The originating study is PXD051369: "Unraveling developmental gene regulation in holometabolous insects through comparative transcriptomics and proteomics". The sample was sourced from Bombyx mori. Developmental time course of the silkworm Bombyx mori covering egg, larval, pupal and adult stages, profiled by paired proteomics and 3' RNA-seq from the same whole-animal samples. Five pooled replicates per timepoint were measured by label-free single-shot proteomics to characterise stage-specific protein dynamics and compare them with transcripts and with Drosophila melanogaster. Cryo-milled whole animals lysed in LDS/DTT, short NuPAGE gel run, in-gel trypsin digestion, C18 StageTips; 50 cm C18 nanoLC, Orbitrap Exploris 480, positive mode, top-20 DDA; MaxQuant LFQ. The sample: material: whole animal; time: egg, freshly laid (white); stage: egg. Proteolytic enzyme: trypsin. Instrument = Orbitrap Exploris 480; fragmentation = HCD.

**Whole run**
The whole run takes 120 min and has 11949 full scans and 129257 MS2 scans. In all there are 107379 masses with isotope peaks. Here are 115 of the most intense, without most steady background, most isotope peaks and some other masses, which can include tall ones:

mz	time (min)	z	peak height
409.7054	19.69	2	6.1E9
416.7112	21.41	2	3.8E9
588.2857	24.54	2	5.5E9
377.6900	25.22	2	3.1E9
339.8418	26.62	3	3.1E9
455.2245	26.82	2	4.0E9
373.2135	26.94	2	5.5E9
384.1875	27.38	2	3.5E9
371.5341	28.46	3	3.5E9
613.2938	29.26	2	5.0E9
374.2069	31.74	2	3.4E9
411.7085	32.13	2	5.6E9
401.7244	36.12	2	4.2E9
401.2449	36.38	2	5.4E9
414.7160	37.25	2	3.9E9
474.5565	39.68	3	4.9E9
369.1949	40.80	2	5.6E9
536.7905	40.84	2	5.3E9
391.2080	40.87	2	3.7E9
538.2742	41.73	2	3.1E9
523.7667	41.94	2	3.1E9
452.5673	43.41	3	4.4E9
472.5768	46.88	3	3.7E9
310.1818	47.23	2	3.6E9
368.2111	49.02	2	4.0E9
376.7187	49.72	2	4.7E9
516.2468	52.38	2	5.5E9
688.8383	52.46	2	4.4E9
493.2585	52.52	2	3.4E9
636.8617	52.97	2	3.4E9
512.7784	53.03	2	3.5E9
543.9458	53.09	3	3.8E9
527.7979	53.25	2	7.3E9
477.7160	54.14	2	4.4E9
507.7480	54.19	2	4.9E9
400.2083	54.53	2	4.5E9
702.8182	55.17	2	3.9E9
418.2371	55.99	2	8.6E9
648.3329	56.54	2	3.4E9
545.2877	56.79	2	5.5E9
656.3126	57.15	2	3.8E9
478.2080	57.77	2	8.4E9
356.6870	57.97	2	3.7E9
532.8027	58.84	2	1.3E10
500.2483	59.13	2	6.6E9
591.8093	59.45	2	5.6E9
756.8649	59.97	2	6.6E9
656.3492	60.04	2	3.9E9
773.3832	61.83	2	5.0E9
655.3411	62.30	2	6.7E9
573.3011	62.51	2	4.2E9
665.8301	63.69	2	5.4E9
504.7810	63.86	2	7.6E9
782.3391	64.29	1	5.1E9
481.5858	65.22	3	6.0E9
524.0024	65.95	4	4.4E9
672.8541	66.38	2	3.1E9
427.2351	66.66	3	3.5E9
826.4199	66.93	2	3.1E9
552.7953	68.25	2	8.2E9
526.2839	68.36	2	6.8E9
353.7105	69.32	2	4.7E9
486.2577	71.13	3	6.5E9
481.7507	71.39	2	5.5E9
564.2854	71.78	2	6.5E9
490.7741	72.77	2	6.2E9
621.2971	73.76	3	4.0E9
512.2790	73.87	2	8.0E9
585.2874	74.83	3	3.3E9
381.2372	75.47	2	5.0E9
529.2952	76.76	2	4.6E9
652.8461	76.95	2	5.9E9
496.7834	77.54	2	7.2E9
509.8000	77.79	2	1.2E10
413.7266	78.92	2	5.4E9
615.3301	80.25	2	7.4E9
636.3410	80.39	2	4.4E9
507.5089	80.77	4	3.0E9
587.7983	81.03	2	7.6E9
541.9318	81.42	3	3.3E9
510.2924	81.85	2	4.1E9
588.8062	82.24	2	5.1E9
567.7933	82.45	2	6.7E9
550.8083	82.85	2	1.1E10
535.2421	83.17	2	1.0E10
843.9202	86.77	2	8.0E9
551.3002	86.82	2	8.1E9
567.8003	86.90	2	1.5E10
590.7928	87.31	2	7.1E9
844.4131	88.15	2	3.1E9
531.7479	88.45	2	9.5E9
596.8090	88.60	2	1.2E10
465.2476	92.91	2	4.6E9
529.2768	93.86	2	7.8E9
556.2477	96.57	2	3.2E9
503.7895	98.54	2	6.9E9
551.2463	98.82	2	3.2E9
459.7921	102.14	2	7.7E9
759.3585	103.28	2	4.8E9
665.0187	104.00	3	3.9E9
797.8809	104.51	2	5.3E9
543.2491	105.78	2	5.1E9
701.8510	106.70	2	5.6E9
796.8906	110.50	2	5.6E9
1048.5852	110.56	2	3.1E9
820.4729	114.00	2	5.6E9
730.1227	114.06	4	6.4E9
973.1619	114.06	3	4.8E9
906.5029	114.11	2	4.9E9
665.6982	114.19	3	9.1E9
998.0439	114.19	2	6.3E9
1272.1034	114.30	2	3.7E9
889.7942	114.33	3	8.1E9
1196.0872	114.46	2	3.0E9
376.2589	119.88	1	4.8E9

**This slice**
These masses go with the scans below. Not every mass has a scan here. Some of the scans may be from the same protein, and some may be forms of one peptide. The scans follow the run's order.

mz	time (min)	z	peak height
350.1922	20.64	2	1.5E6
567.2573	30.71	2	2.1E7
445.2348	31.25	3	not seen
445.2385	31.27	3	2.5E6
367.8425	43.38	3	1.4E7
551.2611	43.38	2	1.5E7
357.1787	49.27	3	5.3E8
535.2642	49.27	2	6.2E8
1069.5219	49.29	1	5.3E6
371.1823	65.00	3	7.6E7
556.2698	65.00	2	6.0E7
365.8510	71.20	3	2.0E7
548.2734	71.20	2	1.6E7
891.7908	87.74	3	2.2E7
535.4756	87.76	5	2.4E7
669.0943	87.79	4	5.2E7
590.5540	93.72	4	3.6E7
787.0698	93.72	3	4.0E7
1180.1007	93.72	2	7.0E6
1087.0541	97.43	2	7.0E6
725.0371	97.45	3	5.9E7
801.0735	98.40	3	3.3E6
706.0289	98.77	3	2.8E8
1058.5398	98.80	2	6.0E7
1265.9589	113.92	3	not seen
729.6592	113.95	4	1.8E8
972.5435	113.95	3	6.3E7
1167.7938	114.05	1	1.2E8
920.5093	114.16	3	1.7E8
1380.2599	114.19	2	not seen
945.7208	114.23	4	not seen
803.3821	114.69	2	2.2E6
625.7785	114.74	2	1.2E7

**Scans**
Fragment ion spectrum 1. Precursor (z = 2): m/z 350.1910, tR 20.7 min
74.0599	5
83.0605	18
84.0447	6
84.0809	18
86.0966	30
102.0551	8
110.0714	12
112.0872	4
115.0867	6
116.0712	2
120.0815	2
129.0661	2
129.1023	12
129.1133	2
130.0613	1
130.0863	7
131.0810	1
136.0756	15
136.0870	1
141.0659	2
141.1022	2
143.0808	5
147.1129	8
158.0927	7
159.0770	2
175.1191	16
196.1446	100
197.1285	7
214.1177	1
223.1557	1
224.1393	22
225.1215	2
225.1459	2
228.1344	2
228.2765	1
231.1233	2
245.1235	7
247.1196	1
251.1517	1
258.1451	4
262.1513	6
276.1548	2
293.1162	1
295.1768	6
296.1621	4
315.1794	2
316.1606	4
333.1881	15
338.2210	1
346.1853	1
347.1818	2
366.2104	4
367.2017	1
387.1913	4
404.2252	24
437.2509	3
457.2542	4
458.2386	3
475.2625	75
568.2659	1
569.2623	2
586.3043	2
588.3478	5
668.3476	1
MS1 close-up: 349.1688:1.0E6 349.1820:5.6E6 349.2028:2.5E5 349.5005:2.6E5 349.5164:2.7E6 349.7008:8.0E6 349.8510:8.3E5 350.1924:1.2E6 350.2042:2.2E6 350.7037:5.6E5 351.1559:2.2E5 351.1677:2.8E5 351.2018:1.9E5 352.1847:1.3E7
Assigned peaks:
- y1, 175.1191
- y2, 262.1513
- y3, 333.1881
- y4, 404.2252
- y5, 475.2625
- y6, 588.3478
- b2, 225.1215
- b3, 296.1621
- b4, 367.2017
- y1-NH3, 158.0927
- y2-NH3, 245.1235
- y3-H2O, 315.1794
- y3-NH3, 316.1606
- y5-H2O, 457.2542
- y5-NH3, 458.2386
- a1, 84.0447
- a2, 197.1285
- internal-AA-CO, 115.0867
- internal-AS-CO, 131.0810
- internal-AS-H2O, 141.0659
- internal-AA, 143.0808
- internal-AS, 159.0770
- internal-AAA, 214.1177
- imm. L/I, 86.0966
- imm. R-NH3, 112.0872
- imm. R, 129.1133
Peptide candidates: {"(-17.03)-QLAAASR": 0.90}
Protein: a variant or close relative of Heat shock protein hsp20.4 (Hsp20.4, Q9GSB6)

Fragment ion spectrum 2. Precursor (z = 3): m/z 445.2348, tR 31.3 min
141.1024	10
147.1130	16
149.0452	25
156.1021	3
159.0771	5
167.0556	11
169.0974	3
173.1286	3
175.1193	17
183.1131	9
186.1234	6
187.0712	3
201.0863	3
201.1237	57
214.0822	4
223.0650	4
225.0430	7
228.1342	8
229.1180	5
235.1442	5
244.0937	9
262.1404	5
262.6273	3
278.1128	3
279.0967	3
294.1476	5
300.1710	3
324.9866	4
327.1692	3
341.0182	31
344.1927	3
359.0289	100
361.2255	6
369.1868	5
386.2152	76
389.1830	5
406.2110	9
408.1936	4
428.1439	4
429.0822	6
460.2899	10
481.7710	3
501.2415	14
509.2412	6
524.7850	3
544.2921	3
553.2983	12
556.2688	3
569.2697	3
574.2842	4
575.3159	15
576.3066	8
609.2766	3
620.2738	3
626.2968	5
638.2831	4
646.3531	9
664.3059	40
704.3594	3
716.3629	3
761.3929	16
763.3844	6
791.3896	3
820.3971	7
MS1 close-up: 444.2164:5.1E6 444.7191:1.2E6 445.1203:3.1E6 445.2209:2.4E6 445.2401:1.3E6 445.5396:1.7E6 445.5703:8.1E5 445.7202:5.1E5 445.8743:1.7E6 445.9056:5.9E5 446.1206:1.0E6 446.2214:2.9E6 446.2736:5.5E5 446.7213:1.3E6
Assigned peaks:
- y1, 147.1130
- y2, 262.1404
- y5, 576.3066
- y9++, 524.7850
- y10++, 553.2983
- b2, 229.1180
- y10-H2O++, 544.2921
- a2, 201.1237
Peptide candidates: {"DLGSSIK(+57.02)ADKDK": 0.25}
Protein: a variant or close relative of Heat shock protein hsp20.4 (Hsp20.4, Q9GSB6), if the peptide is right

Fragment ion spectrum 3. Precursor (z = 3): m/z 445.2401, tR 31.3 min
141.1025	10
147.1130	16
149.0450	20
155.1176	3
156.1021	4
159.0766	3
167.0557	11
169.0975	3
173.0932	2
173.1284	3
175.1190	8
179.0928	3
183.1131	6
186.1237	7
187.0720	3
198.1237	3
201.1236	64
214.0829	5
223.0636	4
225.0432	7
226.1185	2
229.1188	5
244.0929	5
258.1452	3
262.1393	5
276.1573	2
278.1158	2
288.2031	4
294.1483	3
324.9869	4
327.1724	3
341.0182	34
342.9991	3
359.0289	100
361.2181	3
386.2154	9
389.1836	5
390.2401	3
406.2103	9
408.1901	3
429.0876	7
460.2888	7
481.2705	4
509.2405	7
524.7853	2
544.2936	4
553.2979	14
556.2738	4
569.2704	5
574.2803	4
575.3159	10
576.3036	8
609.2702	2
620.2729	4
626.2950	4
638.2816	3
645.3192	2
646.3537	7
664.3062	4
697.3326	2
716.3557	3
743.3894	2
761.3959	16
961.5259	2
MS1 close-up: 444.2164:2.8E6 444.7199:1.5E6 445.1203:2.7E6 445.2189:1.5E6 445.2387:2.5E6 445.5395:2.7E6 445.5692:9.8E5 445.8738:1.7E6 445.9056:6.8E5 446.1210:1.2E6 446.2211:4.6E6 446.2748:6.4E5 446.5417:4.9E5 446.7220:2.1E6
Assigned peaks:
- y1, 147.1130
- y2, 262.1393
- y3, 390.2401
- y5, 576.3036
- y8, 961.5259
- y8++, 481.2705
- y9++, 524.7853
- y10++, 553.2979
- b2, 229.1188
- y10-H2O++, 544.2936
- a2, 201.1236
- a3, 258.1452
Peptide candidates: {"DLGSSIK(+57.02)ADKDK": 0.40}
Protein: a variant or close relative of Heat shock protein hsp20.4 (Hsp20.4, Q9GSB6), if the peptide is right

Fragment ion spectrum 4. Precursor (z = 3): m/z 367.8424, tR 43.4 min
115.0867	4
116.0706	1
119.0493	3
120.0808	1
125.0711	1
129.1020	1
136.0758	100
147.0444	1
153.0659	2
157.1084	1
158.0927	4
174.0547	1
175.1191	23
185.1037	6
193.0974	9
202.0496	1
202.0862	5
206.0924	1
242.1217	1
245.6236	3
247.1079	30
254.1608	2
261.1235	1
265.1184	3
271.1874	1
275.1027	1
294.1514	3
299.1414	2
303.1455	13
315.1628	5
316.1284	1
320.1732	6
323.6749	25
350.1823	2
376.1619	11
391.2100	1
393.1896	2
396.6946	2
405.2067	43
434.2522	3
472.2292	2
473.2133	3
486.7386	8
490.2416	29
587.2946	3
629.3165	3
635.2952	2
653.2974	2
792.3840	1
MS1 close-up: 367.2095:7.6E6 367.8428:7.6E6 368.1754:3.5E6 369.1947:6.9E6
Assigned peaks:
- y1, 175.1191
- y2, 393.1896
- y3, 490.2416
- y3++, 245.6236
- y4++, 323.6749
- y5++, 405.2067
- y6++, 486.7386
- y1-H2O, 157.1084
- y1-NH3, 158.0927
- y2-NH3, 376.1619
- y3-H2O, 472.2292
- y3-NH3, 473.2133
- y4-NH3, 629.3165
- y4-NH3++, 315.1628
- y5-NH3, 792.3840
- y5-NH3++, 396.6946
- b2-H2O, 275.1027
- a2, 265.1184
- internal-RP, 254.1608
- internal-PW(+31.99), 316.1284
- internal-YR, 320.1732
- internal-YRPW(+31.99), 635.2952
- imm. Y, 136.0758
Peptide candidates: {"EYYRPW(+31.99)R": 0.90}
Protein: Heat shock protein hsp20.4 (Hsp20.4, Q9GSB6)

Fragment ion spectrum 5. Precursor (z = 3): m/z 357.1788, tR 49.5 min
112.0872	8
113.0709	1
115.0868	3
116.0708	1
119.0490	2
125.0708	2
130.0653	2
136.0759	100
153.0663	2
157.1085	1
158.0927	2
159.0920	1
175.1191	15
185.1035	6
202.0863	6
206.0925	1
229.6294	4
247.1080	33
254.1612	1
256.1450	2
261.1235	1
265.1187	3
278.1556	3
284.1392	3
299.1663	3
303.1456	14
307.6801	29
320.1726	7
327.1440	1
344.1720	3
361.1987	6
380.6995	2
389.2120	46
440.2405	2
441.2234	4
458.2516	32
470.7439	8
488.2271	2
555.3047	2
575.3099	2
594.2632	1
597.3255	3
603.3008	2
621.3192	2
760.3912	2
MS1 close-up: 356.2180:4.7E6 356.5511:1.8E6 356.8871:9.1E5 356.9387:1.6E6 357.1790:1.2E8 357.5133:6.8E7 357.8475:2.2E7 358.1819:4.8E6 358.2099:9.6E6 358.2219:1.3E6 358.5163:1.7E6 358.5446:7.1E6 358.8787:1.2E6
Relative to scan 4, the neutral mass is about 31.99 Da lighter. Recurring here: that scan's y1. Shifted by that mass, divided by the ion's charge: scan 4's y2 to 361.1987, y3 to 458.2516, y3++ to 229.6294, y4++ to 307.6801, y5++ to 389.2120.
Assigned peaks:
- y1, 175.1191
- y2, 361.1987
- y3, 458.2516
- y3++, 229.6294
- y4++, 307.6801
- y5++, 389.2120
- y6++, 470.7439
- y1-H2O, 157.1085
- y1-NH3, 158.0927
- y2-NH3, 344.1720
- y3-H2O, 440.2405
- y3-NH3, 441.2234
- y4-NH3, 597.3255
- y4-NH3++, 299.1663
- y5-NH3, 760.3912
- y5-NH3++, 380.6995
- b4-H2O, 594.2632
- a2, 265.1187
- internal-RP, 254.1612
- internal-PW-CO, 256.1450
- internal-PW, 284.1392
- internal-YR, 320.1726
- internal-YRPW, 603.3008
- imm. R-NH3, 112.0872
- imm. Y, 136.0759
- imm. W, 159.0920
Peptide candidates: {"EYYRPWR": 0.99}
Protein: Heat shock protein hsp20.4 (Hsp20.4, Q9GSB6)

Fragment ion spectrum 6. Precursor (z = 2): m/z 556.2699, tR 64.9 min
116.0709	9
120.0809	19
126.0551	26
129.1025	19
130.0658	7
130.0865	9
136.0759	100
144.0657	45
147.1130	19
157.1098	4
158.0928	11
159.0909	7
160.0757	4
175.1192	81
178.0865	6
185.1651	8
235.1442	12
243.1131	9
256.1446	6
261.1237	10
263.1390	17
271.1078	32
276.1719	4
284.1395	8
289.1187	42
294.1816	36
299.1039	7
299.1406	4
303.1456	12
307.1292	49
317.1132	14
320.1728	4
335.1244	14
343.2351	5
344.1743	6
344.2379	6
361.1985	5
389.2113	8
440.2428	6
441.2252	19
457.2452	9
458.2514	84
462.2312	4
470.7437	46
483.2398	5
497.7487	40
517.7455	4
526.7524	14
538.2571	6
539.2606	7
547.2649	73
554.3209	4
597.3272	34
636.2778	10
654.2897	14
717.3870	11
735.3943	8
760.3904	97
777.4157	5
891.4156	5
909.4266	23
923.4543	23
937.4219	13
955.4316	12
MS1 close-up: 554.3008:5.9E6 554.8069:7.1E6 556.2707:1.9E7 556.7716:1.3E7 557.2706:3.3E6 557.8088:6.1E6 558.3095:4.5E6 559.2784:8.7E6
Relative to scan 5, this peptide measures about 42.01 Da heavier. The peaks in common include scan 5's y1, y2, y3, y5++ and y6++.
Assigned peaks:
- y1, 175.1192
- y2, 361.1985
- y3, 458.2514
- y5, 777.4157
- y5++, 389.2113
- y6++, 470.7437
- b2, 335.1244
- b4, 654.2897
- b6, 937.4219
- y1-H2O, 157.1098
- y1-NH3, 158.0928
- y2-NH3, 344.1743
- y3-H2O, 440.2428
- y3-NH3, 441.2252
- y4-NH3, 597.3272
- y5-NH3, 760.3904
- y6-NH3, 923.4543
- y6-NH3++, 462.2312
- b2-H2O, 317.1132
- b4-H2O, 636.2778
- a1, 144.0657
- a2, 307.1292
- a6, 909.4266
- parent-H2O++, 547.2649
- internal-PW-CO, 256.1446
- internal-PW, 284.1395
- internal-YR, 320.1728
- imm. Y, 136.0759
- imm. W, 159.0909
Peptide candidates: {"(+42.01)-EYYRPWR": 0.90}
Protein: Heat shock protein hsp20.4 (Hsp20.4, Q9GSB6)

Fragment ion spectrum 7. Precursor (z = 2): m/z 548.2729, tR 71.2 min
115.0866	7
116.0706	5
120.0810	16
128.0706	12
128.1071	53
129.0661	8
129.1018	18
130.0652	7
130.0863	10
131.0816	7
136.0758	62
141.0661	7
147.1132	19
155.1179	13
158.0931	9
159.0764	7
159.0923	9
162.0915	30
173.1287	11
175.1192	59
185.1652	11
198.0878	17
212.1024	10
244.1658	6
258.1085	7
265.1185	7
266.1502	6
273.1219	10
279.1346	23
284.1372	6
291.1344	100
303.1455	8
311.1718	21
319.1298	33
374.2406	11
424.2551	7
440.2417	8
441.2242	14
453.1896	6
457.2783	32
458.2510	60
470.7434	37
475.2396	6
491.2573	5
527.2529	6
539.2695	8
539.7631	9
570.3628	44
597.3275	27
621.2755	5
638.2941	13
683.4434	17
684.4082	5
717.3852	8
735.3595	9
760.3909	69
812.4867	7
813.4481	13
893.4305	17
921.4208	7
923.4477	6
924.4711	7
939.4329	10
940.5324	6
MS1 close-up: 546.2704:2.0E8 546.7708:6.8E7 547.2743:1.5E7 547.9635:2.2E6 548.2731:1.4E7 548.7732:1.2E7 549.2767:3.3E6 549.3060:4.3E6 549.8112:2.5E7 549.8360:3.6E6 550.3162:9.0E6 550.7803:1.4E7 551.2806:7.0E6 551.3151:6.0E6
Compared with scan 5, this peptide measures about 26.02 Da heavier. Recurring here: that scan's y1, y3 and y6++.
Assigned peaks:
- y1, 175.1192
- y3, 458.2510
- y6++, 470.7434
- b2, 319.1298
- b4, 638.2941
- b6, 921.4208
- y1-NH3, 158.0931
- y3-H2O, 440.2417
- y3-NH3, 441.2242
- y4-NH3, 597.3275
- y5-NH3, 760.3909
- y6-NH3, 923.4477
- a1, 128.0706
- a2, 291.1344
- a6, 893.4305
- parent-H2O++, 539.2695
- parent-NH3++, 539.7631
- internal-PW, 284.1372
- imm. Y, 136.0758
- imm. W, 159.0923
Peptide candidates: {"(+26.02)-EYYRPWR": 0.90}
Protein: Heat shock protein hsp20.4 (Hsp20.4, Q9GSB6)

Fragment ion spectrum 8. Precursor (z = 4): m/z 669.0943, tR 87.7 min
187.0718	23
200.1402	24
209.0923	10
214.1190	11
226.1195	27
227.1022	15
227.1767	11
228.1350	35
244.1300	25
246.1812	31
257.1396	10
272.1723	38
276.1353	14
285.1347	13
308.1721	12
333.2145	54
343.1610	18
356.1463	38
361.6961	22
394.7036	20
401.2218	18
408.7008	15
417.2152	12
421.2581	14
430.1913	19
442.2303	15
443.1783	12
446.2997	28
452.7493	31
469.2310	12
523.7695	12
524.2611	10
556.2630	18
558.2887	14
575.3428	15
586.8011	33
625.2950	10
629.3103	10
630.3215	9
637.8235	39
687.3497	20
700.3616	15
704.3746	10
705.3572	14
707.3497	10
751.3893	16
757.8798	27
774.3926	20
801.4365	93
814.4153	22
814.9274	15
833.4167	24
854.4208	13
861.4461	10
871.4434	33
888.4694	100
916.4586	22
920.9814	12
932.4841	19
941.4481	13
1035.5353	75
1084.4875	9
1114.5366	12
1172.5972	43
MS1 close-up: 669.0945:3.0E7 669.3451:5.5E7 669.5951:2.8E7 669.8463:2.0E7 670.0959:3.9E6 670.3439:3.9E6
Assigned peaks:
- y2, 246.1812
- y3, 333.2145
- y4, 446.2997
- y5, 575.3428
- y7, 801.4365
- y7++, 401.2218
- y8, 888.4694
- y9, 1035.5353
- y10, 1172.5972
- y10++, 586.8011
- y12++, 700.3616
- y13++, 757.8798
- y14++, 814.4153
- y15++, 871.4434
- y16++, 920.9814
- b2, 187.0718
- b4, 430.1913
- b5, 558.2887
- b6, 705.3572
- b7, 833.4167
- b7++, 417.2152
- b8, 932.4841
- b9++, 523.7695
- b11++, 637.8235
- b12++, 687.3497
- b13++, 751.3893
- b19++, 1114.5366
- b7-NH3++, 408.7008
- b11-NH3++, 629.3103
- internal-QV-CO, 200.1402
- internal-PE-H2O, 209.0923
- internal-VN, 214.1190
- internal-PE, 227.1022
- internal-QV, 228.1350
- internal-DK, 244.1300
- internal-HF-CO, 257.1396
- internal-FQ, 276.1353
- internal-HF, 285.1347
- internal-NLD, 343.1610
- internal-PEE, 356.1463
- internal-VNLD, 442.2303
- internal-SPEE, 443.1783
- internal-PEEI, 469.2310
- internal-PEEIS, 556.2630
Peptide candidates: {"ADKDKFQVNLDVQHFSPEEISVK": 0.99}
Protein: a variant or close relative of Heat shock protein hsp20.4 (Hsp20.4, Q9GSB6)

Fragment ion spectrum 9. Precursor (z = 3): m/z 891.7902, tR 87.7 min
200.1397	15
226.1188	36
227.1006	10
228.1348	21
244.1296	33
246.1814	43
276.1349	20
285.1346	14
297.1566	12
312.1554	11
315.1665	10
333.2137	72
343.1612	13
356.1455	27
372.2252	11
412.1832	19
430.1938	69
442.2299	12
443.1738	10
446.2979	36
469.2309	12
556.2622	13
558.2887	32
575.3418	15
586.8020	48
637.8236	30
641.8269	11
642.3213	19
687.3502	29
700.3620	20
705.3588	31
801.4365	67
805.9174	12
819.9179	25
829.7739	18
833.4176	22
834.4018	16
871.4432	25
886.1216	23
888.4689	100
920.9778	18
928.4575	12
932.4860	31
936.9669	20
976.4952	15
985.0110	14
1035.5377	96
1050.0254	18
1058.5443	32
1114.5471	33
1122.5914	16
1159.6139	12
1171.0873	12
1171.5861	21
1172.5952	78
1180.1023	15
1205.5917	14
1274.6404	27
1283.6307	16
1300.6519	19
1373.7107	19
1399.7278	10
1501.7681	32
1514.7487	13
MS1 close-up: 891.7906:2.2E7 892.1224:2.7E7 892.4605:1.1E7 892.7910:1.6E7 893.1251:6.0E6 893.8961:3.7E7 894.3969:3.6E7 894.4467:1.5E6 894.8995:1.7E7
Same neutral mass as scan 8, at another charge and at about the same time. Shared peaks include scan 8's y7, y8, y9, y10, y10++, y12++, y15++ and y16++.
Assigned peaks:
- y2, 246.1814
- y3, 333.2137
- y4, 446.2979
- y5, 575.3418
- y7, 801.4365
- y8, 888.4689
- y9, 1035.5377
- y10, 1172.5952
- y10++, 586.8020
- y11, 1300.6519
- y12, 1399.7278
- y12++, 700.3620
- y13, 1514.7487
- y15++, 871.4432
- y16++, 920.9778
- y17++, 985.0110
- y18++, 1058.5443
- y19++, 1122.5914
- y20++, 1180.1023
- y21+++, 829.7739
- b3, 315.1665
- b4, 430.1938
- b5, 558.2887
- b6, 705.3588
- b7, 833.4176
- b8, 932.4860
- b10, 1159.6139
- b11, 1274.6404
- b11++, 637.8236
- b12, 1373.7107
- b13, 1501.7681
- b14++, 819.9179
- b16++, 936.9669
- b19++, 1114.5471
- b20++, 1171.0873
- y11-NH3, 1283.6307
- y11-H2O++, 641.8269
- y11-NH3++, 642.3213
- y20-NH3++, 1171.5861
- b3-H2O, 297.1566
- b4-H2O, 412.1832
- b16-NH3++, 928.4575
- b17-H2O++, 976.4952
- b21-H2O++, 1205.5917
- parent-NH3+++, 886.1216
- internal-QV-CO, 200.1397
- internal-QV, 228.1348
- internal-DK, 244.1296
- internal-FQ, 276.1349
- internal-HF, 285.1346
- internal-NLD, 343.1612
- internal-PEE, 356.1455
- internal-KDK, 372.2252
- internal-VNLD, 442.2299
- internal-PEEI, 469.2309
- internal-PEEIS, 556.2622
Peptide candidates: {"ADKDKFQVNLDVQHFSPEEISVK": 0.99}
Protein: a variant or close relative of Heat shock protein hsp20.4 (Hsp20.4, Q9GSB6)

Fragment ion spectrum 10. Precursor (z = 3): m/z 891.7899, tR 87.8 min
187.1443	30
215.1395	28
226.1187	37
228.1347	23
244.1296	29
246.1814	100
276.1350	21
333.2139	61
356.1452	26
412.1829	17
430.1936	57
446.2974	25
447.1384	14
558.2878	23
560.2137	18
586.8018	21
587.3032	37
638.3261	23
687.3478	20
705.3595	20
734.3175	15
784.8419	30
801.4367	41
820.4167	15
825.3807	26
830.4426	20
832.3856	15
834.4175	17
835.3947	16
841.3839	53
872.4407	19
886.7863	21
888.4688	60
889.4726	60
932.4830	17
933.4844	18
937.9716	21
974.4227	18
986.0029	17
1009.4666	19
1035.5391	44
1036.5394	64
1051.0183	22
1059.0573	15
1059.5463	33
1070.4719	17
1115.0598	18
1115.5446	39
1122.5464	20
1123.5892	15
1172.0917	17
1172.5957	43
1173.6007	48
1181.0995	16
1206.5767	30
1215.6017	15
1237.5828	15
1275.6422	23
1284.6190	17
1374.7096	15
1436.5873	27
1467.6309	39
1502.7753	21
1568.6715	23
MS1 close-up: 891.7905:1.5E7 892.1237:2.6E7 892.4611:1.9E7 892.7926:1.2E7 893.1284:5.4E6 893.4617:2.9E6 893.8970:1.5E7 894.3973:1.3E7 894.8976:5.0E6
Same neutral mass as scan 8, at another charge and at about the same time. The peaks in common include that scan's y2, y3, y4, y7, y8, y9, y10 and y10++.
Assigned peaks:
- y2, 246.1814
- y3, 333.2139
- y4, 446.2974
- y7, 801.4367
- y8, 888.4688
- y9, 1035.5391
- y10, 1172.5957
- y10++, 586.8018
- b4, 430.1936
- b5, 558.2878
- b6, 705.3595
- b8, 932.4830
- y4-NH3++, 215.1395
- b4-H2O, 412.1829
- internal-PEE, 356.1452
- y8 13C, 889.4726
- b8 13C, 933.4844
- y10 13C, 1173.6007
Peptide candidates: {"ADKDKFQVNLDVQHFSPEEISVK": 0.99}
Protein: a variant or close relative of Heat shock protein hsp20.4 (Hsp20.4, Q9GSB6)

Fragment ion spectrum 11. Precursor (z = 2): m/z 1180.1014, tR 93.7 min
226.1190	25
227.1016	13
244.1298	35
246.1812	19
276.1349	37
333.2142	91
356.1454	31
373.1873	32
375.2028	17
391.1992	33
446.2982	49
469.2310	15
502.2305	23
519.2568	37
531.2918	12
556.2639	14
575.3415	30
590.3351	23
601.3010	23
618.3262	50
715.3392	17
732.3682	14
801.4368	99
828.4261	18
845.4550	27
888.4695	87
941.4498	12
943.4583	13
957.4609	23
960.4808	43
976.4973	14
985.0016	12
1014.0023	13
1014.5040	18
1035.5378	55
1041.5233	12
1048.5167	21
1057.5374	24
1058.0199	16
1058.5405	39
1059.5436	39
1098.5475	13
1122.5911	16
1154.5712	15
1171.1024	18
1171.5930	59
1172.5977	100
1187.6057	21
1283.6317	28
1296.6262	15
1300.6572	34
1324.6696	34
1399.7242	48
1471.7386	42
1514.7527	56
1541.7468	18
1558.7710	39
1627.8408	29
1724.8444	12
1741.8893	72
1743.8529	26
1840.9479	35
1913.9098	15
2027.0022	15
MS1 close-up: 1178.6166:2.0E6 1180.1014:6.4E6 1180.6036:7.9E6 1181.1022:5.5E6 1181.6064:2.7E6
Relative to scan 10, the neutral mass is about 314.16 Da lighter. Shared peaks include scan 10's y2, y3, y4, y7, y8, y9 and y10. Moved by the same mass: scan 10's b5 to 244.1298 (b2 here), b6 to 391.1992 (b3 here), b8 to 618.3262 (b5 here).
Assigned peaks:
- y2, 246.1812
- y3, 333.2142
- y4, 446.2982
- y5, 575.3415
- y7, 801.4368
- y8, 888.4695
- y9, 1035.5378
- y10, 1172.5977
- y11, 1300.6572
- y12, 1399.7242
- y13, 1514.7527
- y14, 1627.8408
- y15, 1741.8893
- y16, 1840.9479
- y17++, 985.0016
- y18++, 1058.5405
- y19++, 1122.5911
- b2, 244.1298
- b3, 391.1992
- b4, 519.2568
- b5, 618.3262
- b6, 732.3682
- b7, 845.4550
- b8, 960.4808
- b9, 1059.5436
- b10, 1187.6057
- b11, 1324.6696
- b12, 1471.7386
- b13, 1558.7710
- b16, 1913.9098
- b16++, 957.4609
- b17, 2027.0022
- b17++, 1014.0023
- y11-NH3, 1283.6317
- y15-NH3, 1724.8444
- y17-NH3++, 976.4973
- b2-H2O, 226.1190
- b2-NH3, 227.1016
- b3-H2O, 373.1873
- b4-NH3, 502.2305
- b5-NH3, 601.3010
- b6-NH3, 715.3392
- b8-NH3, 943.4583
- b13-NH3, 1541.7468
- b18-H2O++, 1048.5167
- a5, 590.3351
- parent-H2O++, 1171.1024
- parent-NH3++, 1171.5930
- internal-FQ, 276.1349
- internal-PEE, 356.1454
- internal-FQV, 375.2028
- internal-PEEI, 469.2310
- internal-PEEIS, 556.2639
- b17++ 13C, 1014.5040
Peptide candidates: {"DKFQVNLDVQHFSPEEISVK": 0.99}
Protein: a variant or close relative of Heat shock protein hsp20.4 (Hsp20.4, Q9GSB6)

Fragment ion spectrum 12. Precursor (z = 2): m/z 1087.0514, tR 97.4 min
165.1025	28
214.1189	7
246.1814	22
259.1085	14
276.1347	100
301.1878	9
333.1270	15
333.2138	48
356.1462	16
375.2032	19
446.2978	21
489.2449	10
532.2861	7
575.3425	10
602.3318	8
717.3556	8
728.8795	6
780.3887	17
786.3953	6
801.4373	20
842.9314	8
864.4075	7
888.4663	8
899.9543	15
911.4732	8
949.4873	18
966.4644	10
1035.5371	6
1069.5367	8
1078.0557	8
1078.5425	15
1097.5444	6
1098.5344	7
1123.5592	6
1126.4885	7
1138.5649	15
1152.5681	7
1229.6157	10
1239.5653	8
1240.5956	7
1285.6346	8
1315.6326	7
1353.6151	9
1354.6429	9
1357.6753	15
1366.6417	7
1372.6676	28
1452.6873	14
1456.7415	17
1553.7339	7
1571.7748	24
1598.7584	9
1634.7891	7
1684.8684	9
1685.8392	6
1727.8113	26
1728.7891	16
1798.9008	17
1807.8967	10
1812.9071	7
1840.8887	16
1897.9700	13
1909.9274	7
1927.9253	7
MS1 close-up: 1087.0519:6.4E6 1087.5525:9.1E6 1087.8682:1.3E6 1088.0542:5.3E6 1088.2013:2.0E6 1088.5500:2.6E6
Against scan 11, the neutral mass is about 186.10 Da lighter. The peaks in common include scan 11's y2, y3, y4, y5, y7, y8 and y9. Shifted by that mass, divided by the ion's charge: that scan's b11 to 1138.5649 (b9 here), b12 to 1285.6346 (b10 here), b13 to 1372.6676 (b11 here), b16 to 1727.8113 (b14 here), b16++ to 864.4075 (b14++ here).
Assigned peaks:
- y2, 246.1814
- y3, 333.2138
- y4, 446.2978
- y5, 575.3425
- y7, 801.4373
- y8, 888.4663
- y9, 1035.5371
- y10, 1229.6157
- y11, 1357.6753
- y12, 1456.7415
- y12++, 728.8795
- y13, 1571.7748
- y13++, 786.3953
- y14, 1684.8684
- y14++, 842.9314
- y15, 1798.9008
- y15++, 899.9543
- y16, 1897.9700
- y16++, 949.4873
- b2, 276.1347
- b3, 375.2032
- b4, 489.2449
- b5, 602.3318
- b6, 717.3556
- b9, 1138.5649
- b10, 1285.6346
- b11, 1372.6676
- b13, 1598.7584
- b14, 1727.8113
- b14++, 864.4075
- b15, 1840.8887
- b16, 1927.9253
- b2-NH3, 259.1085
- b12-NH3, 1452.6873
- b16-H2O, 1909.9274
- parent-H2O++, 1078.0557
- parent-NH3++, 1078.5425
- internal-VN, 214.1189
- internal-PEE, 356.1462
Peptide candidates: {"FQVNLDVQH(+57.02)FSPEEISVK": 0.90}
Protein: a variant or close relative of Heat shock protein hsp20.4 (Hsp20.4, Q9GSB6)

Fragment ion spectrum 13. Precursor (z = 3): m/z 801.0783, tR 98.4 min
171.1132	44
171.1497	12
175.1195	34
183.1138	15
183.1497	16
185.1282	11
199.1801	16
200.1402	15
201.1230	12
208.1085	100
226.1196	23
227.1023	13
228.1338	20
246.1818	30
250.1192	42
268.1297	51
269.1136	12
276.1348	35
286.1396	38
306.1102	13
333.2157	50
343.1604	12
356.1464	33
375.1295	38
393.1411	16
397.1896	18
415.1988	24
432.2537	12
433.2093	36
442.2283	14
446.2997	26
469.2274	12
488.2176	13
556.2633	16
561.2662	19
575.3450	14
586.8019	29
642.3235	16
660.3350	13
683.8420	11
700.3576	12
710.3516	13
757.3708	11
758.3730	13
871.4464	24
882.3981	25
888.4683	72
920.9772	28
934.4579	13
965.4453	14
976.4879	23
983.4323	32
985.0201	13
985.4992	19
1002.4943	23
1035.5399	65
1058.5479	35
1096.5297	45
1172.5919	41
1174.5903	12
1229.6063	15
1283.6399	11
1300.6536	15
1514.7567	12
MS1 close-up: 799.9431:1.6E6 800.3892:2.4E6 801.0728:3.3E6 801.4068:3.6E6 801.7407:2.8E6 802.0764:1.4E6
Against scan 11, this peptide measures about 42.02 Da heavier. Shared peaks include scan 11's y5, y8, y9, y10, y11, y13, y17++ and y18++. Moved by the same mass: that scan's b5 to 660.3350, b8 to 1002.4943, b10 to 1229.6063.
Assigned peaks:
- y2, 246.1818
- y3, 333.2157
- y4, 446.2997
- y5, 575.3450
- y8, 888.4683
- y9, 1035.5399
- y10, 1172.5919
- y10++, 586.8019
- y11, 1300.6536
- y12++, 700.3576
- y13, 1514.7567
- y15++, 871.4464
- y16++, 920.9772
- y17++, 985.0201
- y18++, 1058.5479
- b2, 286.1396
- b3, 433.2093
- b4, 561.2662
- b5, 660.3350
- b8, 1002.4943
- b10, 1229.6063
- b11++, 683.8420
- b12++, 757.3708
- y11-NH3, 1283.6399
- y17-NH3++, 976.4879
- b2-H2O, 268.1297
- b2-NH3, 269.1136
- b3-H2O, 415.1988
- b5-H2O, 642.3235
- internal-IS-H2O, 183.1138
- internal-QV-CO, 200.1402
- internal-IS, 201.1230
- internal-PE, 227.1023
- internal-QV, 228.1338
- internal-FQ, 276.1348
- internal-NLD, 343.1604
- internal-PEE, 356.1464
- internal-VNLD, 442.2283
- internal-PEEI, 469.2274
- internal-PEEIS, 556.2633
Peptide candidates: {"(+42.01)-DKFQVNLDVQHFSPEEISVK": 0.90}
Protein: a variant or close relative of Heat shock protein hsp20.4 (Hsp20.4, Q9GSB6)

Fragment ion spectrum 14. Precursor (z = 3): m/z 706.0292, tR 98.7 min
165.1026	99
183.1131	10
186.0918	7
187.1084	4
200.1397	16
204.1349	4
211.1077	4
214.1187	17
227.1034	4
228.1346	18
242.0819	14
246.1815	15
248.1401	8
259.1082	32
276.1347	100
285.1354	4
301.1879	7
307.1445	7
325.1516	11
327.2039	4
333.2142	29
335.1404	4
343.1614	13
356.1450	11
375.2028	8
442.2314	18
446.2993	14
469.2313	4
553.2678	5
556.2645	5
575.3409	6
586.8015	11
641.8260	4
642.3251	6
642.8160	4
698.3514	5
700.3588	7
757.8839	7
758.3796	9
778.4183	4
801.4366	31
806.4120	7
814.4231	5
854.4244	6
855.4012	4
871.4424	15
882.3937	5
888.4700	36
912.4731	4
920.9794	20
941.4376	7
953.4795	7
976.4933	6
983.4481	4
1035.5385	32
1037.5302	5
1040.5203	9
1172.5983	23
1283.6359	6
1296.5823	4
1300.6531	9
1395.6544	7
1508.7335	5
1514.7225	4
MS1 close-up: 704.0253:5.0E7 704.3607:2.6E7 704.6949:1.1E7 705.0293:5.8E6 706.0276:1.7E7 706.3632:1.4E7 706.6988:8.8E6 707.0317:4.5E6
Relative to scan 12, this peptide measures about 57.02 Da lighter. Shared peaks include scan 12's b3, y2, y3, y4, y5, y7, y8 and y9. Moved by the same mass, divided by the ion's charge: scan 12's y10 to 1172.5983, y11 to 1300.6531, y12++ to 700.3588, y13++ to 757.8839, y14++ to 814.4231.
Assigned peaks:
- y2, 246.1815
- y3, 333.2142
- y4, 446.2993
- y5, 575.3409
- y7, 801.4366
- y8, 888.4700
- y9, 1035.5385
- y10, 1172.5983
- y10++, 586.8015
- y11, 1300.6531
- y12++, 700.3588
- y13++, 757.8839
- y14++, 814.4231
- y15++, 871.4424
- y16++, 920.9794
- b2, 276.1347
- b3, 375.2028
- y11-NH3, 1283.6359
- y11-H2O++, 641.8260
- b2-NH3, 259.1082
- a2, 248.1401
- internal-SV, 187.1084
- internal-QV-CO, 200.1397
- internal-VN, 214.1187
- internal-PE, 227.1034
- internal-QV, 228.1346
- internal-HF, 285.1354
- internal-VNL, 327.2039
- internal-NLD, 343.1614
- internal-PEE, 356.1450
- internal-VNLD, 442.2314
- internal-PEEI, 469.2313
- internal-PEEIS, 556.2645
- y11-H2O++ 13C, 642.3251
- y13++ 13C, 758.3796
Peptide candidates: {"FQVNLDVQHFSPEEISVK": 0.99}
Protein: a variant or close relative of Heat shock protein hsp20.4 (Hsp20.4, Q9GSB6)

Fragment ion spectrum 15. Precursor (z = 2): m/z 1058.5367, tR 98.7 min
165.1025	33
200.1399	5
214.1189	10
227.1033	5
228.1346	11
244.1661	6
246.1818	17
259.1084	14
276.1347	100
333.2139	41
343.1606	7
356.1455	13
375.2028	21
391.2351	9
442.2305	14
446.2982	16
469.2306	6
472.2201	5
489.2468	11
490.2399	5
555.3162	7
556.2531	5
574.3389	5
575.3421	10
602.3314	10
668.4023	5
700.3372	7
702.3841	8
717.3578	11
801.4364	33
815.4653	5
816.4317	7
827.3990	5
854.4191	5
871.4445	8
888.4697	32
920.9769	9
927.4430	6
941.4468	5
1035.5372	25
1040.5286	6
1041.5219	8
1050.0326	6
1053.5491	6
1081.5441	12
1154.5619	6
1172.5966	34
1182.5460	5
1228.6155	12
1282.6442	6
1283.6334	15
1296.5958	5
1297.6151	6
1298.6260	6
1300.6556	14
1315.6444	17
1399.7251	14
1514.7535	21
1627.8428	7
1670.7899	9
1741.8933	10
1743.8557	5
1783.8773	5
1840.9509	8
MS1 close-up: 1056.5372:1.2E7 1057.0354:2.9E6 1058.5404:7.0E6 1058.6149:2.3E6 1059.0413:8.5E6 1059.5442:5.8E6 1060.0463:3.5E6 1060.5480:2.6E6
The same neutral mass as scan 14, at another charge and at about the same time. The peaks in common include that scan's y5, y7, y8, y9, y10, y11, y15++ and y16++.
Assigned peaks:
- y2, 246.1818
- y3, 333.2139
- y4, 446.2982
- y5, 575.3421
- y7, 801.4364
- y8, 888.4697
- y9, 1035.5372
- y10, 1172.5966
- y11, 1300.6556
- y12, 1399.7251
- y13, 1514.7535
- y14, 1627.8428
- y15, 1741.8933
- y15++, 871.4445
- y16, 1840.9509
- y16++, 920.9769
- b2, 276.1347
- b3, 375.2028
- b4, 489.2468
- b5, 602.3314
- b6, 717.3578
- b7, 816.4317
- b9, 1081.5441
- b10, 1228.6155
- b11, 1315.6444
- b14, 1670.7899
- b15, 1783.8773
- y11-H2O, 1282.6442
- y11-NH3, 1283.6334
- b2-NH3, 259.1084
- b4-NH3, 472.2201
- b6-NH3, 700.3372
- b11-NH3, 1298.6260
- a5, 574.3389
- a9, 1053.5491
- parent-NH3++, 1050.0326
- internal-QV-CO, 200.1399
- internal-VN, 214.1189
- internal-PE, 227.1033
- internal-QV, 228.1346
- internal-NLD, 343.1606
- internal-PEE, 356.1455
- internal-VNLD, 442.2305
- internal-PEEI, 469.2306
Peptide candidates: {"FQVNLDVQHFSPEEISVK": 0.99}
Protein: a variant or close relative of Heat shock protein hsp20.4 (Hsp20.4, Q9GSB6)

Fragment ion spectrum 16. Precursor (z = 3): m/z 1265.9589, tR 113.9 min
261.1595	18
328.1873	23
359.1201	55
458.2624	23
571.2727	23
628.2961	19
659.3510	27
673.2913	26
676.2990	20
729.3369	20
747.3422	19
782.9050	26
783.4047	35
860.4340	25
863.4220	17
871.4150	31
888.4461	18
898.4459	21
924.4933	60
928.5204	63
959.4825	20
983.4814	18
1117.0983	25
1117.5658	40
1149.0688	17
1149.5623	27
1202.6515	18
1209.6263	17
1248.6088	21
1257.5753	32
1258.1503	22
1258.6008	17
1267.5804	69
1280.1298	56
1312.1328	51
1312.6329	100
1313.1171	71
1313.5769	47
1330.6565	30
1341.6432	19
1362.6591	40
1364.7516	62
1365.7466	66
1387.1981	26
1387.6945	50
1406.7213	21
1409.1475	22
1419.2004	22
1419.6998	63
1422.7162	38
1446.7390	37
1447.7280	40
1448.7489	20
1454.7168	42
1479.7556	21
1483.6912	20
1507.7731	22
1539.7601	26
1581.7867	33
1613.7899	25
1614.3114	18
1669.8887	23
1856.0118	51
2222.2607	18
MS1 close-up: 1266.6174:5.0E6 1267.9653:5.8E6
Assigned peaks:
- y6, 924.4933
- y9++, 628.2961
- y12++, 782.9050
- y14++, 898.4459
- y16++, 983.4814
- y19++, 1149.0688
- y22++, 1312.1328
- y23++, 1362.6591
- y24++, 1419.2004
- y25++, 1454.7168
- y27++, 1539.7601
- b3, 328.1873
- b5, 571.2727
- b8, 888.4461
- b9, 959.4825
- y22-CH4SO++, 1280.1298
- y23-CH4SO++, 1330.6565
- y24-CH4SO++, 1387.1981
- y25-CH4SO++, 1422.7162
- y27-CH4SO++, 1507.7731
- b8-NH3, 871.4150
- internal-DQD, 359.1201
- y12++ 13C, 783.4047
- y19++ 13C, 1149.5623
- y22++ 13C, 1312.6329
- y24-CH4SO++ 13C, 1387.6945
- y24++ 13C, 1419.6998
Peptide candidates: {"LVDQDFGLALTPNDM(+15.99)LAAVAC(+57.02)PVLSEDYFRPWR": 0.90}
Protein: a variant or close relative of Heat shock protein hsp20.4 (Hsp20.4, Q9GSB6)

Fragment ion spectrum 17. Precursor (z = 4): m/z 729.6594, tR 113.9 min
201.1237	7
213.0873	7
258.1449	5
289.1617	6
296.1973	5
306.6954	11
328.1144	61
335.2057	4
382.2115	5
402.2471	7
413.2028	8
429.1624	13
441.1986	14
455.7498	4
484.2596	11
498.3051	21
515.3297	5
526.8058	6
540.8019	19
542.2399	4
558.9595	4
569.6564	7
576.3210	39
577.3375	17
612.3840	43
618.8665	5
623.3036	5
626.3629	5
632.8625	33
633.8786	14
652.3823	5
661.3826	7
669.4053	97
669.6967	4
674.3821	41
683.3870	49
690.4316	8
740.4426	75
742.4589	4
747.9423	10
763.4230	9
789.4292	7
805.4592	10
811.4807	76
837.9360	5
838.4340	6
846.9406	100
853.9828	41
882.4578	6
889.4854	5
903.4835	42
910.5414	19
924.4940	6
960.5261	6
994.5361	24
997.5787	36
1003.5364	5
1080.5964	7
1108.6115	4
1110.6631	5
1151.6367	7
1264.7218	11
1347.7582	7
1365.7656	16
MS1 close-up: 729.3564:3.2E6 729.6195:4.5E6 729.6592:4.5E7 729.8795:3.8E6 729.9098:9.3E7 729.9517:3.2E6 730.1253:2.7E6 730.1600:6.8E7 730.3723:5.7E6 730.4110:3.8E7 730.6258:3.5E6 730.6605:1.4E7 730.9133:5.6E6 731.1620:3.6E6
Assigned peaks:
- y2, 289.1617
- y3, 402.2471
- y4, 515.3297
- y5, 612.3840
- y5++, 306.6954
- y6, 669.4053
- y6++, 335.2057
- y7, 740.4426
- y8, 811.4807
- y9, 910.5414
- y10, 997.5787
- y11, 1110.6631
- b4, 498.3051
- b5, 626.3629
- b6, 763.4230
- b6++, 382.2115
- b7++, 455.7498
- b8++, 484.2596
- b9, 1080.5964
- b9++, 540.8019
- b10, 1151.6367
- b10++, 576.3210
- b11, 1264.7218
- b11++, 632.8625
- b12, 1365.7656
- b12++, 683.3870
- b14++, 789.4292
- b15++, 846.9406
- b16++, 903.4835
- b18++, 1003.5364
- y6-NH3, 652.3823
- y13-NH3++, 661.3826
- b12-H2O, 1347.7582
- b12-H2O++, 674.3821
- b15-H2O++, 837.9360
- b15-NH3++, 838.4340
- b18-H2O++, 994.5361
- internal-LS, 201.1237
- internal-PD, 213.0873
- internal-SVA, 258.1449
- internal-PDD, 328.1144
- internal-TPDD, 429.1624
- internal-PDDL, 441.1986
Peptide candidates: {"RLLDQHFGLALTPDDLLSVAAGPLLNR": 0.99}
Protein: Heat shock protein hsp20.4 (Hsp20.4, Q9GSB6)

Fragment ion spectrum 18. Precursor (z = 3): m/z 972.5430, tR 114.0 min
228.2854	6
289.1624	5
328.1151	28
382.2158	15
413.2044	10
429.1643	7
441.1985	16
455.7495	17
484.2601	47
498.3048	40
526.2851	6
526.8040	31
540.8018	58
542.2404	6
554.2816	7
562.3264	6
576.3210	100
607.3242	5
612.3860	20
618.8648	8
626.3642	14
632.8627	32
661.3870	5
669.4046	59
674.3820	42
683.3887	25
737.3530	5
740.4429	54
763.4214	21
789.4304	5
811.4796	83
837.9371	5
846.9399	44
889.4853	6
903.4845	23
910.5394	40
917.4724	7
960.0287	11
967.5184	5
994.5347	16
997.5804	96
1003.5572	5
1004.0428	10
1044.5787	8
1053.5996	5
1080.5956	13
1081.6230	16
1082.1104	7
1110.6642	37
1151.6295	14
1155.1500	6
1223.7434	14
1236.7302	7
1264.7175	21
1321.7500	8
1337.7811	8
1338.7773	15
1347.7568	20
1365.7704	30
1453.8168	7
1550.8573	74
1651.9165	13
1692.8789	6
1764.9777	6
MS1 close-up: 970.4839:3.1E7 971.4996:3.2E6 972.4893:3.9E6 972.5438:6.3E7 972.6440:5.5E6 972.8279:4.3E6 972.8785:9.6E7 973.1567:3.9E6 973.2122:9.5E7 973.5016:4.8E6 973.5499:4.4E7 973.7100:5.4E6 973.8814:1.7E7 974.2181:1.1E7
Same neutral mass as scan 17, in a different charge state and at about the same time. Shared peaks include scan 17's y2, y5, y6, y7, y8, y9, y10 and y11.
Assigned peaks:
- y2, 289.1624
- y5, 612.3860
- y6, 669.4046
- y7, 740.4429
- y8, 811.4796
- y9, 910.5394
- y10, 997.5804
- y11, 1110.6642
- y12, 1223.7434
- y13, 1338.7773
- y14, 1453.8168
- y15, 1550.8573
- y16, 1651.9165
- y17, 1764.9777
- b4, 498.3048
- b5, 626.3642
- b6, 763.4214
- b6++, 382.2158
- b7++, 455.7495
- b8, 967.5184
- b8++, 484.2601
- b9, 1080.5956
- b9++, 540.8018
- b10, 1151.6295
- b10++, 576.3210
- b11, 1264.7175
- b11++, 632.8627
- b12, 1365.7704
- b12++, 683.3887
- b14++, 789.4304
- b15, 1692.8789
- b15++, 846.9399
- b16++, 903.4845
- b17++, 960.0287
- y13-NH3, 1321.7500
- y13-NH3++, 661.3870
- b12-H2O, 1347.7568
- b12-H2O++, 674.3820
- b15-H2O++, 837.9371
- b18-H2O++, 994.5347
- a11, 1236.7302
- internal-PDD, 328.1151
- internal-TPDD, 429.1643
- internal-PDDL, 441.1985
- internal-PDDLL, 554.2816
Peptide candidates: {"RLLDQHFGLALTPDDLLSVAAGPLLNR": 0.99}
Protein: Heat shock protein hsp20.4 (Hsp20.4, Q9GSB6)

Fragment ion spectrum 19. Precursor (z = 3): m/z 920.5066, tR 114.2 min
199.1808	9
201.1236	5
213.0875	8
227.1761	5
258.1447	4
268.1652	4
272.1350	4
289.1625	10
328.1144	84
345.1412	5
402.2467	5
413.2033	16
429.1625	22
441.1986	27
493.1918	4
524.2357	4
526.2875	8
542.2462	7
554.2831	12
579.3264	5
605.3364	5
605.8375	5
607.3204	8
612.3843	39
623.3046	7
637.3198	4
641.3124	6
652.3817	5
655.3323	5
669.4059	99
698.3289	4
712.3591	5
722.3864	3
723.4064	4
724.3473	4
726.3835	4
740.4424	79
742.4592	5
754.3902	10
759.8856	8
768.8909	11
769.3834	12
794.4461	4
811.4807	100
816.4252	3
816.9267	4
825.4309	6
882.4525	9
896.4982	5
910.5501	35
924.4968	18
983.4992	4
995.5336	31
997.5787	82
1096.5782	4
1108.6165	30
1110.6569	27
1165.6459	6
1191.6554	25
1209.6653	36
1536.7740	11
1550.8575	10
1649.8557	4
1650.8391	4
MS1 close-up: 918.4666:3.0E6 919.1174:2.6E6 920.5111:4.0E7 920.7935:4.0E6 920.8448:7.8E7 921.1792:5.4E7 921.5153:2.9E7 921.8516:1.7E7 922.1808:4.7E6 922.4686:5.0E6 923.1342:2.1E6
Against scan 18, the neutral mass is about 156.11 Da lighter. Shared peaks include that scan's y5, y6, y7, y8, y9, y10, y11 and y15. Shifted by that mass: that scan's b6 to 607.3204 (b5 here), b9 to 924.4968 (b8 here), b10 to 995.5336 (b9 here), b11 to 1108.6165 (b10 here), b12 to 1209.6653 (b11 here).
Assigned peaks:
- y2, 289.1625
- y3, 402.2467
- y5, 612.3843
- y6, 669.4059
- y7, 740.4424
- y8, 811.4807
- y9, 910.5501
- y10, 997.5787
- y11, 1110.6569
- y15, 1550.8575
- b2, 227.1761
- b5, 607.3204
- b6, 754.3902
- b8, 924.4968
- b9, 995.5336
- b10, 1108.6165
- b11, 1209.6653
- b11++, 605.3364
- b14, 1536.7740
- b14++, 768.8909
- b15, 1649.8557
- b15++, 825.4309
- y2-NH3, 272.1350
- y6-NH3, 652.3817
- y8-NH3, 794.4461
- b11-H2O, 1191.6554
- b14-H2O++, 759.8856
- b15-H2O++, 816.4252
- b15-NH3++, 816.9267
- a2, 199.1808
- a5, 579.3264
- a8, 896.4982
- internal-LS, 201.1236
- internal-PD, 213.0875
- internal-SVA, 258.1447
- internal-GPL, 268.1652
- internal-PDD, 328.1144
- internal-TPDD, 429.1625
- internal-PDDL, 441.1986
- internal-PDDLL, 554.2831
- internal-PDDLLS, 641.3124
- b11++ 13C, 605.8375
Peptide candidates: {"LLDQHFGLALTPDDLLSVAAGPLLNR": 0.99}
Protein: Heat shock protein hsp20.4 (Hsp20.4, Q9GSB6)

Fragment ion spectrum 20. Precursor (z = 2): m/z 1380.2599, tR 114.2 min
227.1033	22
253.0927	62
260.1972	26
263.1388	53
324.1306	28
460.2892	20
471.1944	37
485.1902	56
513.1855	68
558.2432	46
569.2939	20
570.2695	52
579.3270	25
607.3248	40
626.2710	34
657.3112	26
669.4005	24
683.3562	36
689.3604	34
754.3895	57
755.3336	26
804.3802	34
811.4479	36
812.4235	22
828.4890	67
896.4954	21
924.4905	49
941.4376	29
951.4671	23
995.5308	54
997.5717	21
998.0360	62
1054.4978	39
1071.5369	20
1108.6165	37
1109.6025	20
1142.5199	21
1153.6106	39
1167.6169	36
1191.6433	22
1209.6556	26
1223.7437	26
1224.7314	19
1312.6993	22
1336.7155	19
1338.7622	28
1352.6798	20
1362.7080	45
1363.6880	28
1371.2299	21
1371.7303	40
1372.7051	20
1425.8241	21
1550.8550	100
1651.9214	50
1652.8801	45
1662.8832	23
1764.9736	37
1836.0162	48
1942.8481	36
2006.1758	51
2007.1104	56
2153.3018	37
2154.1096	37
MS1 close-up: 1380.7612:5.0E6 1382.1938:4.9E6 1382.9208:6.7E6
Same neutral mass as scan 19, in a different charge state and at about the same time. Shared peaks include scan 19's b6, b8, b9, b10, b11, y6, y10 and y15.
Assigned peaks:
- y6, 669.4005
- y10, 997.5717
- y12, 1223.7437
- y13, 1338.7622
- y15, 1550.8550
- y16, 1651.9214
- y17, 1764.9736
- y18, 1836.0162
- b5, 607.3248
- b6, 754.3895
- b8, 924.4905
- b9, 995.5308
- b10, 1108.6165
- b11, 1209.6556
- b11-H2O, 1191.6433
- a5, 579.3270
- a8, 896.4954
- parent-H2O++, 1371.2299
- parent-NH3++, 1371.7303
Peptide candidates: {"LLDQHFGLALTPDDLLSVAAGPLLNR": 0.90}
Protein: Heat shock protein hsp20.4 (Hsp20.4, Q9GSB6)

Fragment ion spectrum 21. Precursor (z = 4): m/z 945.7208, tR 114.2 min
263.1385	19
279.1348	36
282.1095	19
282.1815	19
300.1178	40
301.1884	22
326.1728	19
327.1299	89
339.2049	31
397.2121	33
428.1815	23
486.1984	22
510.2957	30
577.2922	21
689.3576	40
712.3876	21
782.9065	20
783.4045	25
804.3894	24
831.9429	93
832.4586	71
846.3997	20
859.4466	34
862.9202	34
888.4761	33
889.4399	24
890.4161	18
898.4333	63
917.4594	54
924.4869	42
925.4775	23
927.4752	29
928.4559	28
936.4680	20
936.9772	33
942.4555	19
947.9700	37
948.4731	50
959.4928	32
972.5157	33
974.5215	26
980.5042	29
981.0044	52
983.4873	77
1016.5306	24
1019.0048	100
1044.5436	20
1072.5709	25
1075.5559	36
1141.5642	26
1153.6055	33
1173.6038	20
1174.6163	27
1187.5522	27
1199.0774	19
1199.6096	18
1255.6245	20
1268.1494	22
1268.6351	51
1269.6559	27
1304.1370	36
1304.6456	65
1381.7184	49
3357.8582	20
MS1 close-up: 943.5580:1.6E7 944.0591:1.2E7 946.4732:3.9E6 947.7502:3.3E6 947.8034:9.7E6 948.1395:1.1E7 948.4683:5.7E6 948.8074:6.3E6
Relative to scan 16, this peptide measures about 16.00 Da lighter. Recurring here: scan 16's b9, y6, y12++, y14++ and y16++. Moved by the same mass, divided by the ion's charge: that scan's y22++ to 1304.1370.
Assigned peaks:
- y6, 924.4869
- y12++, 782.9065
- y13++, 862.9202
- y14++, 898.4333
- y15++, 947.9700
- y16++, 983.4873
- y17++, 1019.0048
- y18++, 1075.5559
- y21++, 1255.6245
- y22++, 1304.1370
- b9, 959.4928
- b10, 1072.5709
- b11, 1173.6038
- y14-H2O++, 889.4399
- b9-NH3, 942.4555
- internal-PND, 327.1299
- internal-TPND, 428.1815
- y12++ 13C, 783.4045
- y15++ 13C, 948.4731
- b11 13C, 1174.6163
- y22++ 13C, 1304.6456
Peptide candidates: {"LVDQDFGLALTPNDMLAAVAC(+57.02)PVLSEDYFRPWR": 0.90}
Protein: a variant or close relative of Heat shock protein hsp20.4 (Hsp20.4, Q9GSB6)

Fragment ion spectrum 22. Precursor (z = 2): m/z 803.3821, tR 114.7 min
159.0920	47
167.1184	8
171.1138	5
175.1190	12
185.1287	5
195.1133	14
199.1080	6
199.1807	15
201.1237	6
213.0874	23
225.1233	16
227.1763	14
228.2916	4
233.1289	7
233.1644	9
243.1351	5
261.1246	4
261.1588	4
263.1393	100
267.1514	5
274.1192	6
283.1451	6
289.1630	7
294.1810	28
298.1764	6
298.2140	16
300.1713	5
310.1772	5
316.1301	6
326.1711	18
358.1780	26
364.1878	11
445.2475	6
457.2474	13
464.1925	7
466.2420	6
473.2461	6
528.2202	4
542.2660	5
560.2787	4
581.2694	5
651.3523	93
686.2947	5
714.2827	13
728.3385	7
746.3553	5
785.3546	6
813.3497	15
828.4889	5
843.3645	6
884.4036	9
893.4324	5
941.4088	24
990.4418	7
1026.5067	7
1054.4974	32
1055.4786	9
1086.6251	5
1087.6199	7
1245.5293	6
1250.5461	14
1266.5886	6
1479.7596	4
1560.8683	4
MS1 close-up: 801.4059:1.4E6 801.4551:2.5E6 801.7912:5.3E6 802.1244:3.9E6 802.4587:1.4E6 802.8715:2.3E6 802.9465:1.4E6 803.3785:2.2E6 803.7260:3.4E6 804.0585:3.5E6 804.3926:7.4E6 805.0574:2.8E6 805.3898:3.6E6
Assigned peaks:
- y1, 175.1190
- y4, 466.2420
- y5, 581.2694
- y7, 843.3645
- y8, 990.4418
- y10, 1250.5461
- b2, 243.1351
- b2-H2O, 225.1233
Peptide candidates: {"(+42.01)-SLLPYFFDDFGSR": 0.90}
Protein: Heat shock protein hsp20.4 (Hsp20.4, Q9GSB6)

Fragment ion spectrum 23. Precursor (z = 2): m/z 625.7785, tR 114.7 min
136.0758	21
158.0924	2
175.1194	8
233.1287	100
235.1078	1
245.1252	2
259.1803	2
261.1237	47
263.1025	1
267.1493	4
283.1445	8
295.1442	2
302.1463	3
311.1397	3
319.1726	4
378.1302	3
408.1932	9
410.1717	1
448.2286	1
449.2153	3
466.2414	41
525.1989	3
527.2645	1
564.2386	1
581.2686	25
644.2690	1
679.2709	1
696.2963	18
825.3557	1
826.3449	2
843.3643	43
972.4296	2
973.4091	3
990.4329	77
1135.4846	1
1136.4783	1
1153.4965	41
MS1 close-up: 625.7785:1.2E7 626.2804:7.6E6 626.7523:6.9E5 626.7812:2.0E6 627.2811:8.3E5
Compared with scan 22, the neutral mass is about 355.21 Da lighter. Shared peaks include scan 22's y1, y4, y5, y7 and y8.
Assigned peaks:
- y1, 175.1194
- y3, 319.1726
- y4, 466.2414
- y5, 581.2686
- y6, 696.2963
- y7, 843.3643
- y8, 990.4329
- y9, 1153.4965
- b2, 261.1237
- b3, 408.1932
- y1-NH3, 158.0924
- y2-NH3, 245.1252
- y3-NH3, 302.1463
- y4-H2O, 448.2286
- y4-NH3, 449.2153
- y5-NH3, 564.2386
- y6-NH3, 679.2709
- y7-H2O, 825.3557
- y7-NH3, 826.3449
- y8-H2O, 972.4296
- y8-NH3, 973.4091
- y9-H2O, 1135.4846
- y9-NH3, 1136.4783
- a2, 233.1287
- internal-FD-CO, 235.1078
- internal-FD, 263.1025
- internal-FF-CO, 267.1493
- internal-YF-CO, 283.1445
- internal-FF, 295.1442
- internal-YF, 311.1397
- internal-FDD, 378.1302
- internal-FFD, 410.1717
- internal-FFDD, 525.1989
- imm. Y, 136.0758
Peptide candidates: {"PYFFDDFGSR": 0.99}
Protein: Heat shock protein hsp20.4 (Hsp20.4, Q9GSB6)

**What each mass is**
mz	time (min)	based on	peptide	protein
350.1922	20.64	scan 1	(-17.03)-QLAAASR	a variant or close relative of Hsp20.4
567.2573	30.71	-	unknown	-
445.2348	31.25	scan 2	DLGSSIK(+57.02)ADKDK (only a guess)	a variant or close relative of Hsp20.4, if the peptide is right
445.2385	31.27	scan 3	DLGSSIK(+57.02)ADKDK (only a guess)	a variant or close relative of Hsp20.4, if the peptide is right
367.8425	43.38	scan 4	EYYRPW(+31.99)R	Hsp20.4
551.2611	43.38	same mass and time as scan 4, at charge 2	EYYRPW(+31.99)R	Hsp20.4
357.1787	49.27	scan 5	EYYRPWR	Hsp20.4
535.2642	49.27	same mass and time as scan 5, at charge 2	EYYRPWR	Hsp20.4
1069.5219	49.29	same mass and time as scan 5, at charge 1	EYYRPWR	Hsp20.4
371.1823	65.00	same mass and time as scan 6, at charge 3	(+42.01)-EYYRPWR	Hsp20.4
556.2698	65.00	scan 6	(+42.01)-EYYRPWR	Hsp20.4
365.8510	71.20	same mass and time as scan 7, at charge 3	(+26.02)-EYYRPWR	Hsp20.4
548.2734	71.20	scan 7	(+26.02)-EYYRPWR	Hsp20.4
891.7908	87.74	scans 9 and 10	ADKDKFQVNLDVQHFSPEEISVK	a variant or close relative of Hsp20.4
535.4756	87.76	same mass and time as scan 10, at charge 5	ADKDKFQVNLDVQHFSPEEISVK	a variant or close relative of Hsp20.4
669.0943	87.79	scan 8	ADKDKFQVNLDVQHFSPEEISVK	a variant or close relative of Hsp20.4
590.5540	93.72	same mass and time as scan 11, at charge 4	DKFQVNLDVQHFSPEEISVK	a variant or close relative of Hsp20.4
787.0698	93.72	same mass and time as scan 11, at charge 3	DKFQVNLDVQHFSPEEISVK	a variant or close relative of Hsp20.4
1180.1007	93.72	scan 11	DKFQVNLDVQHFSPEEISVK	a variant or close relative of Hsp20.4
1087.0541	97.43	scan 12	FQVNLDVQH(+57.02)FSPEEISVK	a variant or close relative of Hsp20.4
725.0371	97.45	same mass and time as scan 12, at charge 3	FQVNLDVQH(+57.02)FSPEEISVK	a variant or close relative of Hsp20.4
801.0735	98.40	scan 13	(+42.01)-DKFQVNLDVQHFSPEEISVK	a variant or close relative of Hsp20.4
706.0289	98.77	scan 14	FQVNLDVQHFSPEEISVK	a variant or close relative of Hsp20.4
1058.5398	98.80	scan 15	FQVNLDVQHFSPEEISVK	a variant or close relative of Hsp20.4
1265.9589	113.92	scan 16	LVDQDFGLALTPNDM(+15.99)LAAVAC(+57.02)PVLSEDYFRPWR	a variant or close relative of Hsp20.4
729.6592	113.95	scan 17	RLLDQHFGLALTPDDLLSVAAGPLLNR	Hsp20.4
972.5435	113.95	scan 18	RLLDQHFGLALTPDDLLSVAAGPLLNR	Hsp20.4
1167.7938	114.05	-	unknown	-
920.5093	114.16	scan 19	LLDQHFGLALTPDDLLSVAAGPLLNR	Hsp20.4
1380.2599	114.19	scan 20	LLDQHFGLALTPDDLLSVAAGPLLNR	Hsp20.4
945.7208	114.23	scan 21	LVDQDFGLALTPNDMLAAVAC(+57.02)PVLSEDYFRPWR	a variant or close relative of Hsp20.4
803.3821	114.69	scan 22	(+42.01)-SLLPYFFDDFGSR	Hsp20.4
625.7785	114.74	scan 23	PYFFDDFGSR	Hsp20.4

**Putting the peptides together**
- Scans 1, 4, 5, 6, 7, 8, 9, 10, 11, 12, 13, 14, 15, 16, 17, 18, 19, 20, 21, 22 and 23: 10 peptides of Heat shock protein hsp20.4 (Hsp20.4, Q9GSB6) or of its close relatives. Scans 2 and 3 may belong here too.